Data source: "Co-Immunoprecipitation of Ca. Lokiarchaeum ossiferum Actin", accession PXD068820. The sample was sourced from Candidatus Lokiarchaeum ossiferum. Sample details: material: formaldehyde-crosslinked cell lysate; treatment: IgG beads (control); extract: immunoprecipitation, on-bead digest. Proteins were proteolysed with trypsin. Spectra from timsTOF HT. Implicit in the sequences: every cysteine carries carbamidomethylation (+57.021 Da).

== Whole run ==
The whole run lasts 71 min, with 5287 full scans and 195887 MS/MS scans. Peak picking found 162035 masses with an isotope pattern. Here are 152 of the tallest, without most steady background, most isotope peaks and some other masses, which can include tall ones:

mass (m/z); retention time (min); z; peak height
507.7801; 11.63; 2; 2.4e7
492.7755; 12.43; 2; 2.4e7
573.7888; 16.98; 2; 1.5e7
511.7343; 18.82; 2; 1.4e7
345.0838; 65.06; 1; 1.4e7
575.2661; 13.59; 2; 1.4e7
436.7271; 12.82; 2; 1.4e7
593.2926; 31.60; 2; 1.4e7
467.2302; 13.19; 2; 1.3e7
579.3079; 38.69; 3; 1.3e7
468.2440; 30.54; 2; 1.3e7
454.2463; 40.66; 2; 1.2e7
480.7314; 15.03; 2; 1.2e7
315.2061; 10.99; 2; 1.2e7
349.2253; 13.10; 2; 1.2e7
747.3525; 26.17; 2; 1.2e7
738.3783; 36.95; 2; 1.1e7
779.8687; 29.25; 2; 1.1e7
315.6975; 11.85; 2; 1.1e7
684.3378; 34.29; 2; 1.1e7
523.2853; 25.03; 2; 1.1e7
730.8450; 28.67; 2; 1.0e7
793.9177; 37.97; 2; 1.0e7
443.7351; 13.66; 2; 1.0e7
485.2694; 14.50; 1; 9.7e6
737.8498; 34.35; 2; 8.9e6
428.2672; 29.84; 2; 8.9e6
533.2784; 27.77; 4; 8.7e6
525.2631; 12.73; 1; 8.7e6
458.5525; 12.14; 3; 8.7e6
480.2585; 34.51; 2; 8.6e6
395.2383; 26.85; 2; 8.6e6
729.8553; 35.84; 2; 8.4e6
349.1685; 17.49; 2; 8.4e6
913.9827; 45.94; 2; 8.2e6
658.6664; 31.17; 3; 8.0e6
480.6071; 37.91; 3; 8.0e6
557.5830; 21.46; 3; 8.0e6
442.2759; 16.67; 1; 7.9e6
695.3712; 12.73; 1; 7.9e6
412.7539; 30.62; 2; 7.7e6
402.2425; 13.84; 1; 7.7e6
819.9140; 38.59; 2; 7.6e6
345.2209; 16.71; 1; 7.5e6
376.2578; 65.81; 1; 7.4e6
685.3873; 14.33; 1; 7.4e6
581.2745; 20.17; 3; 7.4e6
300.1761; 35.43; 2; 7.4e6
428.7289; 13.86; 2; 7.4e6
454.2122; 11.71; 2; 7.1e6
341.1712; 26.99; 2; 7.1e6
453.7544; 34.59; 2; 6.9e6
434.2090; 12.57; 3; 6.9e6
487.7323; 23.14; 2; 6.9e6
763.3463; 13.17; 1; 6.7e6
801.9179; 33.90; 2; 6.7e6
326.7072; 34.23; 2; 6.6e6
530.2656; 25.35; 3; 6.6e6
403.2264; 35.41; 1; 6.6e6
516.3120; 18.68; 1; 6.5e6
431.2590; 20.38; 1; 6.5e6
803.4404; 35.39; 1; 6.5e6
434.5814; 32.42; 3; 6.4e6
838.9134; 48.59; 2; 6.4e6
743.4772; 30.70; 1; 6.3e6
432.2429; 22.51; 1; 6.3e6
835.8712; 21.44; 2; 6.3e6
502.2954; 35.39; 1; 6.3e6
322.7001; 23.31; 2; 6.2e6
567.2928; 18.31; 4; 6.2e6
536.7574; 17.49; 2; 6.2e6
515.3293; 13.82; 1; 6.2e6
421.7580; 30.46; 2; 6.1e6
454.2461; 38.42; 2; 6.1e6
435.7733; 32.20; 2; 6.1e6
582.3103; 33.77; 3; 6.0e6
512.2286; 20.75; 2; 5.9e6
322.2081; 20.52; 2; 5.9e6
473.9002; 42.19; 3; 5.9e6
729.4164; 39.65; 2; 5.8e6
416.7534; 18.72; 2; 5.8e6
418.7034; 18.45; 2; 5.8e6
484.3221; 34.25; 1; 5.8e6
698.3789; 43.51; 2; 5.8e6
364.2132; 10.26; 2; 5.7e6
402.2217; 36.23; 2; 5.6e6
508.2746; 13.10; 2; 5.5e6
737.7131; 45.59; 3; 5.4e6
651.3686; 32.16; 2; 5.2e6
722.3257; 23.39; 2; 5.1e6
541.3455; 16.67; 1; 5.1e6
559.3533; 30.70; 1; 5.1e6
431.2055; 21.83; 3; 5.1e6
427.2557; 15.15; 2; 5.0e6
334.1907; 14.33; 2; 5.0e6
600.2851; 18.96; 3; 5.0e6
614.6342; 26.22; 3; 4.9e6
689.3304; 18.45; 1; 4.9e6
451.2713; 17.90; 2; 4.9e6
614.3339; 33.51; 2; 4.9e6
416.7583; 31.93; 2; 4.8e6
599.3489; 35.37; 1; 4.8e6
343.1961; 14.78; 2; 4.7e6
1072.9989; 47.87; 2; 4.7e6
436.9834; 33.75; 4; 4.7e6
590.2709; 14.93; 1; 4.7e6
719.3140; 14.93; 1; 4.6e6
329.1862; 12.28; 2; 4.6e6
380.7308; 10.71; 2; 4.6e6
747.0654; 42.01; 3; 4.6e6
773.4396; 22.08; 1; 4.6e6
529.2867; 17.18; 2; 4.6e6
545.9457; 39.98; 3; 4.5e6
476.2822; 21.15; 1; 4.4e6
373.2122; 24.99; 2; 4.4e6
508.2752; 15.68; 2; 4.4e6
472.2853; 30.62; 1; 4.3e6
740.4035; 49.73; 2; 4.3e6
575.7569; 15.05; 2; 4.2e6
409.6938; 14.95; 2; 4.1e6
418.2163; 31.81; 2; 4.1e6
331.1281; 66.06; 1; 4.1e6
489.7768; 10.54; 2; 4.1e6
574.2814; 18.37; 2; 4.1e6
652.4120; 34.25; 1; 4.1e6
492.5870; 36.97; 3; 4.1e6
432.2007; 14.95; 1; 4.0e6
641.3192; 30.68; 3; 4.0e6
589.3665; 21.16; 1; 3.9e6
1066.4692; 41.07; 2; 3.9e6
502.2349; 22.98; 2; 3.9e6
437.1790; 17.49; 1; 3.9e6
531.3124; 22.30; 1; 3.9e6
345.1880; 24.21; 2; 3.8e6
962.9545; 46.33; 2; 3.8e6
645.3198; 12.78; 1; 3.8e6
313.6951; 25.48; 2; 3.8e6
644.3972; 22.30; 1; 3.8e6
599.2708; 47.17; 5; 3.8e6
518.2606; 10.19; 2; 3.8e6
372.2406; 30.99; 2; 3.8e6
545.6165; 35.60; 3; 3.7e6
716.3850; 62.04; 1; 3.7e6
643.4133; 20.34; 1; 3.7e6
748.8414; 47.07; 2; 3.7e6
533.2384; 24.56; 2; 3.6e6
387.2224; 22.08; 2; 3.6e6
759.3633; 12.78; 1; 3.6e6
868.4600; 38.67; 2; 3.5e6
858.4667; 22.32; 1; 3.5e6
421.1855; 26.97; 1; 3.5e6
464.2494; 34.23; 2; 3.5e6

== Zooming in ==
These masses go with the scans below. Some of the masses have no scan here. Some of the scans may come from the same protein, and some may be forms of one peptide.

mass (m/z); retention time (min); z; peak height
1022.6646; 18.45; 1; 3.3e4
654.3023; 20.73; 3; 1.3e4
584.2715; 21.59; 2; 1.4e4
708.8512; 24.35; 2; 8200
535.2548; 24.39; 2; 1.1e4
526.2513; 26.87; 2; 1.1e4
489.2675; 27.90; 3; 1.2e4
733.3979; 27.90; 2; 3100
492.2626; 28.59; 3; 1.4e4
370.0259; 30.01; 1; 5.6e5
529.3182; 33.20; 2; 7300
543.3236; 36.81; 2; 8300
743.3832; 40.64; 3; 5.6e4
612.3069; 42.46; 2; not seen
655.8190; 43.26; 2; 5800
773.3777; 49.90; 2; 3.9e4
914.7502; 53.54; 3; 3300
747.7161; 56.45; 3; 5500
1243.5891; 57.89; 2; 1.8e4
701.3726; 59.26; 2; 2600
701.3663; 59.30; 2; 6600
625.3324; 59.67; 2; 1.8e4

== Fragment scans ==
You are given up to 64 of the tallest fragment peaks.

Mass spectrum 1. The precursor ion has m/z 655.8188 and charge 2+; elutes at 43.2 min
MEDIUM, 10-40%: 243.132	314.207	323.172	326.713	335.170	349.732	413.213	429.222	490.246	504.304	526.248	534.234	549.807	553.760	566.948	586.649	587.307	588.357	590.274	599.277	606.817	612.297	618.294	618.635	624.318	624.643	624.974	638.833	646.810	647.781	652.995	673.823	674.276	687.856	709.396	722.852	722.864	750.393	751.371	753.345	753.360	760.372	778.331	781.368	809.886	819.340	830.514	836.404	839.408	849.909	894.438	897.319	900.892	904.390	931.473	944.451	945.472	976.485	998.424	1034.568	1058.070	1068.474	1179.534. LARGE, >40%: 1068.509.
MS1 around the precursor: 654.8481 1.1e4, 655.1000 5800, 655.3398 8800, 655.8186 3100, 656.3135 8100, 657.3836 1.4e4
Matches:
#1 IESDLECGFLK (confidence 0.85)
What each peak is:
1068.509 y9
646.810 p-H2O++
599.277 y10++
1179.534 y10-H2O
590.274 y10-H2O++
624.318 y5
753.360 y6
526.248 y9-NH3++
243.132 b2

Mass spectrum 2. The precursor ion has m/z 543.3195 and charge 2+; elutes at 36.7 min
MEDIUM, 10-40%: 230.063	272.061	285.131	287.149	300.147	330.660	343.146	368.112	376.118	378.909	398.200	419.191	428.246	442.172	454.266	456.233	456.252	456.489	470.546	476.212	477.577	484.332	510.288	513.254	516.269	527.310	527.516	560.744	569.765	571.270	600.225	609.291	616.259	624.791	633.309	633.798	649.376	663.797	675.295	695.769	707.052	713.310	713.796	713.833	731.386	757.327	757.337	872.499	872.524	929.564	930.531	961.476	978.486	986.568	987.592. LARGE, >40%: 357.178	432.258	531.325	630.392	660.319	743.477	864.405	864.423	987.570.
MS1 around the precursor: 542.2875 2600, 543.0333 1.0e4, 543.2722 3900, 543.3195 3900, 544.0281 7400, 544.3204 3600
Matches:
#1 VGGEIVVGSIR (confidence 0.99)
What each peak is:
531.325 y5
630.392 y6
743.477 y7
432.258 y4
357.178 internal GGEI
872.524 y8
986.568 y10
456.252 b5
428.246 y8-NH3++

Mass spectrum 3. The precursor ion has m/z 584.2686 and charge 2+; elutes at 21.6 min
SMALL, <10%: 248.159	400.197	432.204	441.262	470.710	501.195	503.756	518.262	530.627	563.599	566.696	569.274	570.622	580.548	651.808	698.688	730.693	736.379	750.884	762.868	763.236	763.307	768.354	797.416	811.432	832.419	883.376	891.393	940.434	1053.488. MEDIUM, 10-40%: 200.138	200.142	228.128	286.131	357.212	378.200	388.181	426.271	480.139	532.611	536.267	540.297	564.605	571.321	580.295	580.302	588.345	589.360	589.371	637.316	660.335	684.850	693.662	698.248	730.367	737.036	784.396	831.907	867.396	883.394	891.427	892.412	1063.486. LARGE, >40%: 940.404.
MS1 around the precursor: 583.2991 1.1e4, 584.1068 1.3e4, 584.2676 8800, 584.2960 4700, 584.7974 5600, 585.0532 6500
Matches:
#1 NLGDMTSSNTK (confidence 0.99)
What each peak is:
940.404 y9
637.316 y6
536.267 y5
200.138 a2
1053.488 y10
432.204 y4-NH3
470.710 y9++
248.159 y2
518.262 y5-H2O
768.354 y7
883.376 y8

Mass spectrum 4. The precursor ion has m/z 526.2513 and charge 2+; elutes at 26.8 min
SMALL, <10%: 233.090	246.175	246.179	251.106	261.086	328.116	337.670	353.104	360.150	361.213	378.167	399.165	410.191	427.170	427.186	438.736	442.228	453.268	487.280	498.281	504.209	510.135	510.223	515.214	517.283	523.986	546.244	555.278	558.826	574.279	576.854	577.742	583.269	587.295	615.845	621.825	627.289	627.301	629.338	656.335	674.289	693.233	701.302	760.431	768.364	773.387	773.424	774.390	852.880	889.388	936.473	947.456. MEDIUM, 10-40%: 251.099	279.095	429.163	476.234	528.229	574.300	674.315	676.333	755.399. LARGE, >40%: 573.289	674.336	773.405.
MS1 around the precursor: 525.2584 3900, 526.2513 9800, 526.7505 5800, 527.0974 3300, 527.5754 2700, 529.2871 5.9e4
Matches:
#1 DYVTPDDVK (confidence 0.99)
What each peak is:
674.336 y6
773.405 y7
573.289 y5
279.095 b2
429.163 internal TPDD
755.399 y7-H2O
476.234 y4
328.116 internal PDD
361.213 y3
251.106 a2
337.670 y6++
427.186 internal PDDV
936.473 y8
378.167 b3
246.179 y2
360.150 b3-H2O
656.335 y6-H2O
261.086 b2-H2O
555.278 y5-H2O

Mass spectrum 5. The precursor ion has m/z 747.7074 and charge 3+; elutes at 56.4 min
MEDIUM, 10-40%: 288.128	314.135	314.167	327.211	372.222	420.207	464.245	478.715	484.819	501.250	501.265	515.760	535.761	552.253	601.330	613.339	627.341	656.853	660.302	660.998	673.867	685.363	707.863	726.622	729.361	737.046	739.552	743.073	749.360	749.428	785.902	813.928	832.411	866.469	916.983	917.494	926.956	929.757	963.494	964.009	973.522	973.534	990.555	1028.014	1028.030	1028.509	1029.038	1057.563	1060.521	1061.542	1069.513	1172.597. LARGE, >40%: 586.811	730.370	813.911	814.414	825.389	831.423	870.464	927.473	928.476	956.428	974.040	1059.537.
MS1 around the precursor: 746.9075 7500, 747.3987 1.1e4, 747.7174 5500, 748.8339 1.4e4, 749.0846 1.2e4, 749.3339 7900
Matches:
#1 SLHFEPNMIIDLTETQPQK (confidence 0.99)
What each peak is:
814.414 y14++
831.423 y7
956.428 b8
1059.537 y9
825.389 b7
928.476 y8-NH3 13C
927.473 y8-NH3
730.370 y6
586.811 y10++
601.330 y5
1172.597 y10
1069.513 b9
478.715 b8++
372.222 y3
464.245 y8-NH3++
926.956 b16-NH3++

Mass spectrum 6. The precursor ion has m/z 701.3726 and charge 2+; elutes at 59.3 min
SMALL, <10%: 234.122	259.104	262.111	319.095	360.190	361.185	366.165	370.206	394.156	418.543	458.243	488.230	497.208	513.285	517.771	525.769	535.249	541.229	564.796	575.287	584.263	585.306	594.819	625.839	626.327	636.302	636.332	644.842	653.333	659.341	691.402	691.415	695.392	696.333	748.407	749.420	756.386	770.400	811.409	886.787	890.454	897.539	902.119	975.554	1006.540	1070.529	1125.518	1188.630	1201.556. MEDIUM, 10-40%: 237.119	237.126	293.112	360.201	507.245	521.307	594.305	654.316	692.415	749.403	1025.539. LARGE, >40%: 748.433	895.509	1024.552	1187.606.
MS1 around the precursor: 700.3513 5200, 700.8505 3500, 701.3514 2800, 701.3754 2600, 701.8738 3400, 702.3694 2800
Matches:
#1 ITYEFGGIFNLK (confidence 0.99)
What each peak is:
748.433 y7
895.509 y8
1024.552 y9
1187.606 y10
293.112 internal YE
521.307 y4
594.305 y10++
507.245 b4
654.316 b5
691.415 y6
360.190 b3-H2O
541.229 internal TYEF
1006.540 y9-H2O
1125.518 b10-NH3
585.306 y10-H2O++
636.332 y11-NH3++
644.842 y11++
636.302 b5-H2O

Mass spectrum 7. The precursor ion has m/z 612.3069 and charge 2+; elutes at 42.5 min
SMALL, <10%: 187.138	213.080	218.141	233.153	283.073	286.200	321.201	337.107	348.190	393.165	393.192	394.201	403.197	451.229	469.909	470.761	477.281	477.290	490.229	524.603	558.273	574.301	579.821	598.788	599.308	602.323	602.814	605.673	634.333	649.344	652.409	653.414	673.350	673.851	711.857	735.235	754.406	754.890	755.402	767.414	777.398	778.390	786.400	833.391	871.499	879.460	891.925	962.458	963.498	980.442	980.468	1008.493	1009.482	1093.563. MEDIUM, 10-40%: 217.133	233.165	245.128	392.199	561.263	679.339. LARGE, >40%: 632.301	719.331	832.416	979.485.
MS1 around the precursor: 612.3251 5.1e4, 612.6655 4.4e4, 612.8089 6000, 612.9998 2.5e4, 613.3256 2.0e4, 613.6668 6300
Matches:
#1 MIFISAAEGER (confidence 0.99)
What each peak is:
719.331 y7
979.485 y9
632.301 y6
832.416 y8
392.199 b3
561.263 y5
245.128 b2
490.229 y4
348.190 internal FIS
962.458 y9-NH3
574.301 b5-H2O

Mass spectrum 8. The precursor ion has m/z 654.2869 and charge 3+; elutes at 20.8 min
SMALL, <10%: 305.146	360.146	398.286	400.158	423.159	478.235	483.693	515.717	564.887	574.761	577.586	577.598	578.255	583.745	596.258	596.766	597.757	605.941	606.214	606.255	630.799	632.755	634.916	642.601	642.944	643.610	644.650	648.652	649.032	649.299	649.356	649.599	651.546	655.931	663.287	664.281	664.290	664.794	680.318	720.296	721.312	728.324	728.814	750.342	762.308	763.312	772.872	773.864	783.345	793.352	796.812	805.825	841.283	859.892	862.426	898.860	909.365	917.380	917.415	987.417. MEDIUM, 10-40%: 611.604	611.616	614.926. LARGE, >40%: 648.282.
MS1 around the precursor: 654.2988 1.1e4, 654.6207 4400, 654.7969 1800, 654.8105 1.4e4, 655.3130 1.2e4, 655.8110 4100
Matches:
#1 ETFQQHDTSHNSESWK (confidence 0.90)
What each peak is:
648.282 p-H2O+++
728.324 y12++
750.342 y6
664.794 y11++ 13C
664.290 y11++
606.255 b10++
805.825 b14-H2O++
762.308 b13-H2O++
577.586 y14+++
663.287 b11++
987.417 b8
783.345 y13-H2O++
898.860 b15-H2O++

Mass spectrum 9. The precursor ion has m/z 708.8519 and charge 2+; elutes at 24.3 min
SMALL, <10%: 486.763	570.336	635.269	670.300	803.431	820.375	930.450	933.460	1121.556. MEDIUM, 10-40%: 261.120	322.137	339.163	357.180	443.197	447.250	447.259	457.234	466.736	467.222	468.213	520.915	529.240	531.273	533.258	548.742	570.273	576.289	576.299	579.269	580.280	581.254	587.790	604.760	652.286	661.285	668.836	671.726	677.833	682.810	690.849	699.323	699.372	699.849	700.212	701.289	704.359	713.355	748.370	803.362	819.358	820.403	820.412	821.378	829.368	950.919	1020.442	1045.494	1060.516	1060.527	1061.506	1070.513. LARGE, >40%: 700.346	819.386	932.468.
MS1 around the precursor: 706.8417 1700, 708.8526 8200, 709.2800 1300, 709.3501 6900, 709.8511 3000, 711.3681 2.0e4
Matches:
#1 EINQLDQETQAK (confidence 0.99)
What each peak is:
819.386 y7
932.468 y8
700.346 p-NH3++
576.299 y5
587.790 y10++
704.359 y6
339.163 b3-H2O
467.222 b4-H2O
1060.527 y9
579.269 y10-NH3++
447.259 y4
468.213 b4-NH3
466.736 y8++
699.849 p-H2O++
357.180 b3
713.355 b6

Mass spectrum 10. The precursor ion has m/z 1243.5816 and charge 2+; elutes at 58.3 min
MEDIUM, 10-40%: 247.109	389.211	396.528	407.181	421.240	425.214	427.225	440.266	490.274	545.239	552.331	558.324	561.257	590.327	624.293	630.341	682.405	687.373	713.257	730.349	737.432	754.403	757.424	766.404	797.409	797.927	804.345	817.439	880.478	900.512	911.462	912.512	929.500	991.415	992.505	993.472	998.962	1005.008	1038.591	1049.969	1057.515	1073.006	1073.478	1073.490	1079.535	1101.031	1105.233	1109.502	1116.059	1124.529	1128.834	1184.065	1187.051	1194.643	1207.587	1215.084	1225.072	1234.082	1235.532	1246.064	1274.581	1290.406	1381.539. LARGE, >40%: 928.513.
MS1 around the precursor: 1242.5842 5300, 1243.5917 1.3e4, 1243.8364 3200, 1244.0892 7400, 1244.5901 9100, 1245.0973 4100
Matches:
#1 IQFTPDLLPSDCTGSMVFDQSK (confidence 0.60)
What each peak is:
928.513 b8
490.274 b4
624.293 y5
998.962 y18++
1187.051 y21++
389.211 b3
797.409 b7-H2O

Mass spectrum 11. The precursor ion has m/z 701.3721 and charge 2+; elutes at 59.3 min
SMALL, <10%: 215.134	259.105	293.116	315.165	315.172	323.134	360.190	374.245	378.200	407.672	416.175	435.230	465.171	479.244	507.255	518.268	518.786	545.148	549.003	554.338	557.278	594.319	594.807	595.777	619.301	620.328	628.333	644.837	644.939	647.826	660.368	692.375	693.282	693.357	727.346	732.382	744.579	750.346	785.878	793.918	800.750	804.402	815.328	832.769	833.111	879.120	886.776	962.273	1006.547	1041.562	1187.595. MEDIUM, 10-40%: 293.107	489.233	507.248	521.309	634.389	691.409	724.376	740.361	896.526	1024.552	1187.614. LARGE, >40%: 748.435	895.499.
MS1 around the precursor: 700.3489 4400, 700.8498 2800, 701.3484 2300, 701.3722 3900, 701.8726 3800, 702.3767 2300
The same precursor as scan 6 and at about the same time. Shared peaks include scan 6's y4, y6, y7, y8, y9, y10, y10++ and y11++.
Matches:
#1 ITYEFGGIFNLK (confidence 0.99)
What each peak is:
895.499 y8
748.435 y7
1187.614 y10
1024.552 y9
521.309 y4
507.248 b4
691.409 y6
489.233 b4-H2O
634.389 y5
1006.547 y9-H2O
360.190 b3-H2O
644.837 y11++
692.375 p-H2O++
594.319 y10++
293.116 internal YE
750.346 b7-H2O
374.245 y3
378.200 b3

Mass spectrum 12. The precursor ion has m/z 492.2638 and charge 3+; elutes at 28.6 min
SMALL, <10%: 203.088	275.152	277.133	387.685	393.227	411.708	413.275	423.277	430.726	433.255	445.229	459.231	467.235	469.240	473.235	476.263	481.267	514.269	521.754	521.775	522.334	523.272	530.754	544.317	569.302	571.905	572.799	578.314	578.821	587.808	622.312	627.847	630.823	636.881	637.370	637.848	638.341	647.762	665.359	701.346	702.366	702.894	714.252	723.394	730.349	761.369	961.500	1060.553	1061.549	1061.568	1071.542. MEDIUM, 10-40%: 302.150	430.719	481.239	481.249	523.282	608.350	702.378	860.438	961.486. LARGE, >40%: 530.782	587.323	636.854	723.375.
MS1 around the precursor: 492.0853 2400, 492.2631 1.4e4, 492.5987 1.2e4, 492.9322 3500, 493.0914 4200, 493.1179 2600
Matches:
#1 AMVIVTHDSAFRK (confidence 0.99)
What each peak is:
636.854 y11++
587.323 y10++
530.782 y9++
723.375 y6
481.249 y8++
860.438 y7
608.350 y5
430.719 y7++
961.486 y8
302.150 b3
702.378 y12++
578.821 y10-H2O++ 13C
413.275 internal VIVT
433.255 y3-NH3
203.088 b2
578.314 y10-H2O++
1060.553 y9
521.775 y9-H2O++
627.847 y11-H2O++

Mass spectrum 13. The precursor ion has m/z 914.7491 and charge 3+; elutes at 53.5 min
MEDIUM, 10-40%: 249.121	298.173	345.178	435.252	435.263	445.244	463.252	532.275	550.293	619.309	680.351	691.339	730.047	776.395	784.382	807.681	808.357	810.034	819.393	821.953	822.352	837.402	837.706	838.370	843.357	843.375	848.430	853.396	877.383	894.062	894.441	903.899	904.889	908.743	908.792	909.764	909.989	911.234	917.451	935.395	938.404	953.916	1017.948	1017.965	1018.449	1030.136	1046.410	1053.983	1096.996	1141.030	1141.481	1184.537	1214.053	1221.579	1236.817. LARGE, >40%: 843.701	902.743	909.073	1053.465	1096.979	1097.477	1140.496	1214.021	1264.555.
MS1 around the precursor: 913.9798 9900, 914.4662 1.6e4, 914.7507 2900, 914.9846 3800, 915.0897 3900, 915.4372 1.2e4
Matches:
#1 LTTFSSAEVYGDYRDVMAEDVMDK (confidence 0.90)
What each peak is:
1264.555 y22++
1140.496 y20++
909.073 p-NH3+++
1097.477 y19++ 13C
1053.465 y18++
1214.021 y21++
1096.979 y19++
445.244 b4-H2O
298.173 b3-H2O
843.375 y22+++
463.252 b4
435.263 a4
1018.449 y17++ 13C
822.352 y14++
903.899 y15++
532.275 b5-H2O
908.743 p-H2O+++
619.309 b6-H2O
938.404 y8
853.396 b15++
819.393 b8-H2O
1017.948 y17++
550.293 b5
837.402 b8

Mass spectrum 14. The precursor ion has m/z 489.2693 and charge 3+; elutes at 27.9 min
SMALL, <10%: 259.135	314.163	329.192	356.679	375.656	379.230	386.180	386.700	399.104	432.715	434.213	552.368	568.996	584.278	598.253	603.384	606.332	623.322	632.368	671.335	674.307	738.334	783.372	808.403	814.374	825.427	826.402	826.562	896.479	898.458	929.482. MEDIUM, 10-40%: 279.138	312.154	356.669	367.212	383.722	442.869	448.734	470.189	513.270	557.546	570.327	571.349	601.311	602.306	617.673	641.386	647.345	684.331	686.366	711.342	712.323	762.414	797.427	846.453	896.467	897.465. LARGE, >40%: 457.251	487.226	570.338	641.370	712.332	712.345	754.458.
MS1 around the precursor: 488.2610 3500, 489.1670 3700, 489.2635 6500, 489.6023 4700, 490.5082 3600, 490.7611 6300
Matches:
#1 TRNDPQIAIGAGPR (confidence 0.99)
What each peak is:
457.251 y5
570.338 y6
641.370 y7
487.226 b4
754.458 y8
712.332 b6
448.734 b8++
797.427 a7
897.465 b8 13C
356.669 b6++
896.467 b8
808.403 b7-NH3
386.180 internal RND
584.278 b5
825.427 b7
329.192 y3

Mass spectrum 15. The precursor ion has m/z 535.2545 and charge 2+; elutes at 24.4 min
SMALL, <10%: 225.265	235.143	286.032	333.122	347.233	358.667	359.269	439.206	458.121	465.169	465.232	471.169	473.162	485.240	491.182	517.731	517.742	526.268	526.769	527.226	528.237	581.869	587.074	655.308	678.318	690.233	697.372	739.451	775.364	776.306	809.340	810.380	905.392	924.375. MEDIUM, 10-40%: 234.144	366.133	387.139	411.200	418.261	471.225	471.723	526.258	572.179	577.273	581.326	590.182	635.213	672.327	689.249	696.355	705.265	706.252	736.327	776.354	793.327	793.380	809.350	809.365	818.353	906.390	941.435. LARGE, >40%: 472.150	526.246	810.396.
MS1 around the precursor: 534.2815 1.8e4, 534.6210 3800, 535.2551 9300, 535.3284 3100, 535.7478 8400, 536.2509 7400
Matches:
#1 QMNDYAISK (confidence 0.99)
What each peak is:
526.246 p-H2O++
810.396 y7
472.150 b4-NH3
696.355 y6
234.144 y2
581.326 y5
635.213 b5-NH3
705.265 b6-H2O
941.435 y8
418.261 y4
706.252 b6-NH3
471.723 y8++ 13C
471.225 y8++
818.353 b7-H2O
471.169 b4-H2O

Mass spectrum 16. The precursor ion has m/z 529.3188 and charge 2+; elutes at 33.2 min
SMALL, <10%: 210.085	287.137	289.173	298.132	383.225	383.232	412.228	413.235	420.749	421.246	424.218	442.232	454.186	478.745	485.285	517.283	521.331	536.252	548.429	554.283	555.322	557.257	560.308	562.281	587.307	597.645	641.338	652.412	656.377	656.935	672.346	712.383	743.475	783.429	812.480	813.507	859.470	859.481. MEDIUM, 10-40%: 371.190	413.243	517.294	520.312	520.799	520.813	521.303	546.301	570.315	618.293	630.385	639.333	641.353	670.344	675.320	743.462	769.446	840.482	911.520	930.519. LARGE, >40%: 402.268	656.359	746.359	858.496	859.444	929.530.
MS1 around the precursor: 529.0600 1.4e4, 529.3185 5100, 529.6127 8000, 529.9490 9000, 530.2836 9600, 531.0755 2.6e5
Matches:
#1 KADLIDIAAK (confidence 0.99)
What each peak is:
929.530 y9
858.496 y8
656.359 b6
402.268 y4
630.385 y6
769.446 b7
840.482 b8
521.303 p-NH3++ 13C
520.799 p-NH3++
371.190 internal DIAA
639.333 b6-NH3
911.520 b9
517.294 y5
743.462 y7
520.312 p-H2O++
412.228 b8-NH3++
420.749 b8++

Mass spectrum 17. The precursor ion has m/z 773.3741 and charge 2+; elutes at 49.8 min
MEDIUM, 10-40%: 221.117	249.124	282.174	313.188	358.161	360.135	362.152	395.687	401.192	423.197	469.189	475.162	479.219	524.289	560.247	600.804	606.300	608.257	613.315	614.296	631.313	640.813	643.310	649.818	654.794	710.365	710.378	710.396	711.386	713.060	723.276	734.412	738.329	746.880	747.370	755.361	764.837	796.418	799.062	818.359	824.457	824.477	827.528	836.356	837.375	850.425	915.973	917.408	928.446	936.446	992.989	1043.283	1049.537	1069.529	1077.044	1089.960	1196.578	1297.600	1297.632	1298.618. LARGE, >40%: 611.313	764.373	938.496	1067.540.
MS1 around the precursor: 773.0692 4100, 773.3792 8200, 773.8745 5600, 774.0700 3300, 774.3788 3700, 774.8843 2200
Matches:
#1 TFTEEDLVSYVSR (confidence 0.99)
What each peak is:
611.313 y5
1067.540 y9
938.496 y8
764.373 p-H2O++
249.124 b2
1297.632 y11
710.378 y6
640.813 y11-NH3++
524.289 y4
1196.578 y10
723.276 b6
1049.537 y9-H2O
917.408 b8-H2O
818.359 b7-H2O
479.219 b4
836.356 b7
608.257 b5
358.161 internal EDL

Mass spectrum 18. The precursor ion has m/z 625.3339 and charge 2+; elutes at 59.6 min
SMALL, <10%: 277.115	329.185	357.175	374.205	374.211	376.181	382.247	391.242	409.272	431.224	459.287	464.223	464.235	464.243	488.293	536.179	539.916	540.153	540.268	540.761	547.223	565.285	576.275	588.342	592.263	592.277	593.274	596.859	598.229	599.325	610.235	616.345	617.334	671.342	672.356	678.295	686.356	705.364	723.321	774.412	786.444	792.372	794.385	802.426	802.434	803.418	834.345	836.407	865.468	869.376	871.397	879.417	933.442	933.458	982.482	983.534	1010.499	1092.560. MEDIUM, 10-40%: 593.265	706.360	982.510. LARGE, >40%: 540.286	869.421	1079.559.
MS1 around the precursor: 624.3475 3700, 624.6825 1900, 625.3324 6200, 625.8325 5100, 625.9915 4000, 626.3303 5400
Matches:
#1 GIPLYIEWMK (confidence 0.95)
What each peak is:
540.286 y8++
869.421 y6
1079.559 y8
982.510 y7
706.360 y5
593.274 y4
464.235 y3
592.277 internal YIEW
374.211 internal PLY
786.444 b7

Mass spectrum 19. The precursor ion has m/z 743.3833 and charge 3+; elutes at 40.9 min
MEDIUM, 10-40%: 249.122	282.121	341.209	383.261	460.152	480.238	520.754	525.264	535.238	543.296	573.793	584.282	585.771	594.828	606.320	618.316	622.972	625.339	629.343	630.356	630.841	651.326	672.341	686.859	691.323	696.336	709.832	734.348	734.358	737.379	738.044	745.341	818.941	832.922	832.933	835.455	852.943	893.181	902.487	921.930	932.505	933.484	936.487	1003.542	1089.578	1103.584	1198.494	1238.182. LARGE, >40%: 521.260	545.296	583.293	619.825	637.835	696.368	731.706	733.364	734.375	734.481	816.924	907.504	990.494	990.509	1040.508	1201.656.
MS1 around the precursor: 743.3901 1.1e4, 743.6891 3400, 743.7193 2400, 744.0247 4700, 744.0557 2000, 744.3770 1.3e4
Matches:
#1 HSGSTIITGDAVVGSIHASGSFK (confidence 0.90)
What each peak is:
990.494 y10
545.296 y11++
696.368 b7
583.293 b6
1040.508 b11
619.825 b13++
816.924 b17++
733.364 y7
1089.578 y11
525.264 y5
520.754 b11++
737.379 p-H2O+++
594.828 y12++
933.484 y9
282.121 b3

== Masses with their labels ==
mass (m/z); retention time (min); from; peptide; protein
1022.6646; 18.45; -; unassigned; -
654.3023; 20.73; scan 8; ETFQQHDTSHNSESWK; 50S ribosomal protein L15e (A0ABY6HUK7)
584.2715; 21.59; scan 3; NLGDMTSSNTK; nadK
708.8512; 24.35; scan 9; EINQLDQETQAK; Glutamate--tRNA ligase (A0ABY6HQA7)
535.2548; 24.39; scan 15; QMNDYAISK; GDP-L-fucose synthase (A0ABY6HWW9)
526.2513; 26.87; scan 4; DYVTPDDVK; MoxR family ATPase (A0ABY6HXC1)
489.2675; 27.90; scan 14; TRNDPQIAIGAGPR; MoxR family ATPase (A0ABY6HXC1)
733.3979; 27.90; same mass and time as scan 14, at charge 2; TRNDPQIAIGAGPR; MoxR family ATPase (A0ABY6HXC1)
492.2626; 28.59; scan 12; AMVIVTHDSAFRK; Vitamin B12 import ATP-binding protein BtuD (A0ABY6HMN1)
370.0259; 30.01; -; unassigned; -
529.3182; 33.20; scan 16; KADLIDIAAK; glycine--tRNA ligase (A0ABY6HX85)
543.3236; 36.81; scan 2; VGGEIVVGSIR; Polymer-forming cytoskeletal protein (A0ABY6HZB1)
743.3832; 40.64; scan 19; HSGSTIITGDAVVGSIHASGSFK; Polymer-forming cytoskeletal protein (A0ABY6HZB1)
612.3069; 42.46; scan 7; MIFISAAEGER; F420-non-reducing hydrogenase iron-sulfur subunit D domain-containing protein (A0ABY6I0I7)
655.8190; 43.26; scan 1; IESDLECGFLK; Polymer-forming cytoskeletal protein (A0ABY6HZB1)
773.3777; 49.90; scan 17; TFTEEDLVSYVSR; Uncharacterized protein (A0ABY6HJX2)
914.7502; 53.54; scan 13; LTTFSSAEVYGDYRDVMAEDVMDK; GDP-L-fucose synthase (A0ABY6HWW9)
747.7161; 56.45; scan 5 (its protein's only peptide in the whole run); SLHFEPNMIIDLTETQPQK; Peptidase M20 dimerisation domain-containing protein (A0ABY6HMS2) (rests on one peptide)
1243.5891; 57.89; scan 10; IQFTPDLLPSDCTGSMVFDQSK (uncertain); MoxR family ATPase (A0ABY6HXC1), if the peptide is right
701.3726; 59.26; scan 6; ITYEFGGIFNLK; Vitamin B12 import ATP-binding protein BtuD (A0ABY6HMN1)
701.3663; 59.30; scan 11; ITYEFGGIFNLK; Vitamin B12 import ATP-binding protein BtuD (A0ABY6HMN1)
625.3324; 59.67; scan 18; GIPLYIEWMK; GDP-L-fucose synthase (A0ABY6HWW9)

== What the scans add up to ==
- Scans 1, 2 and 19: 3 peptides of Polymer-forming cytoskeletal protein (NEF87_004211, A0ABY6HZB1). These scans cover residues 47-57, 130-152 and 171-181 of its 353 residues.
- Scans 4 and 14: 2 peptides of MoxR family ATPase (NEF87_004460, A0ABY6HXC1). These scans cover residues 240-253 and 272-280 of its 319 residues. Scan 10 may belong here too.
- Scans 6, 11 and 12: 2 peptides of Vitamin B12 import ATP-binding protein BtuD (NEF87_000119, A0ABY6HMN1). These scans cover residues 211-223 and 329-340 of its 347 residues.
- Scans 13, 15 and 18: 3 peptides of GDP-L-fucose synthase (NEF87_004309, A0ABY6HWW9). These scans cover residues 106-129, 134-142 and 291-300 of its 313 residues.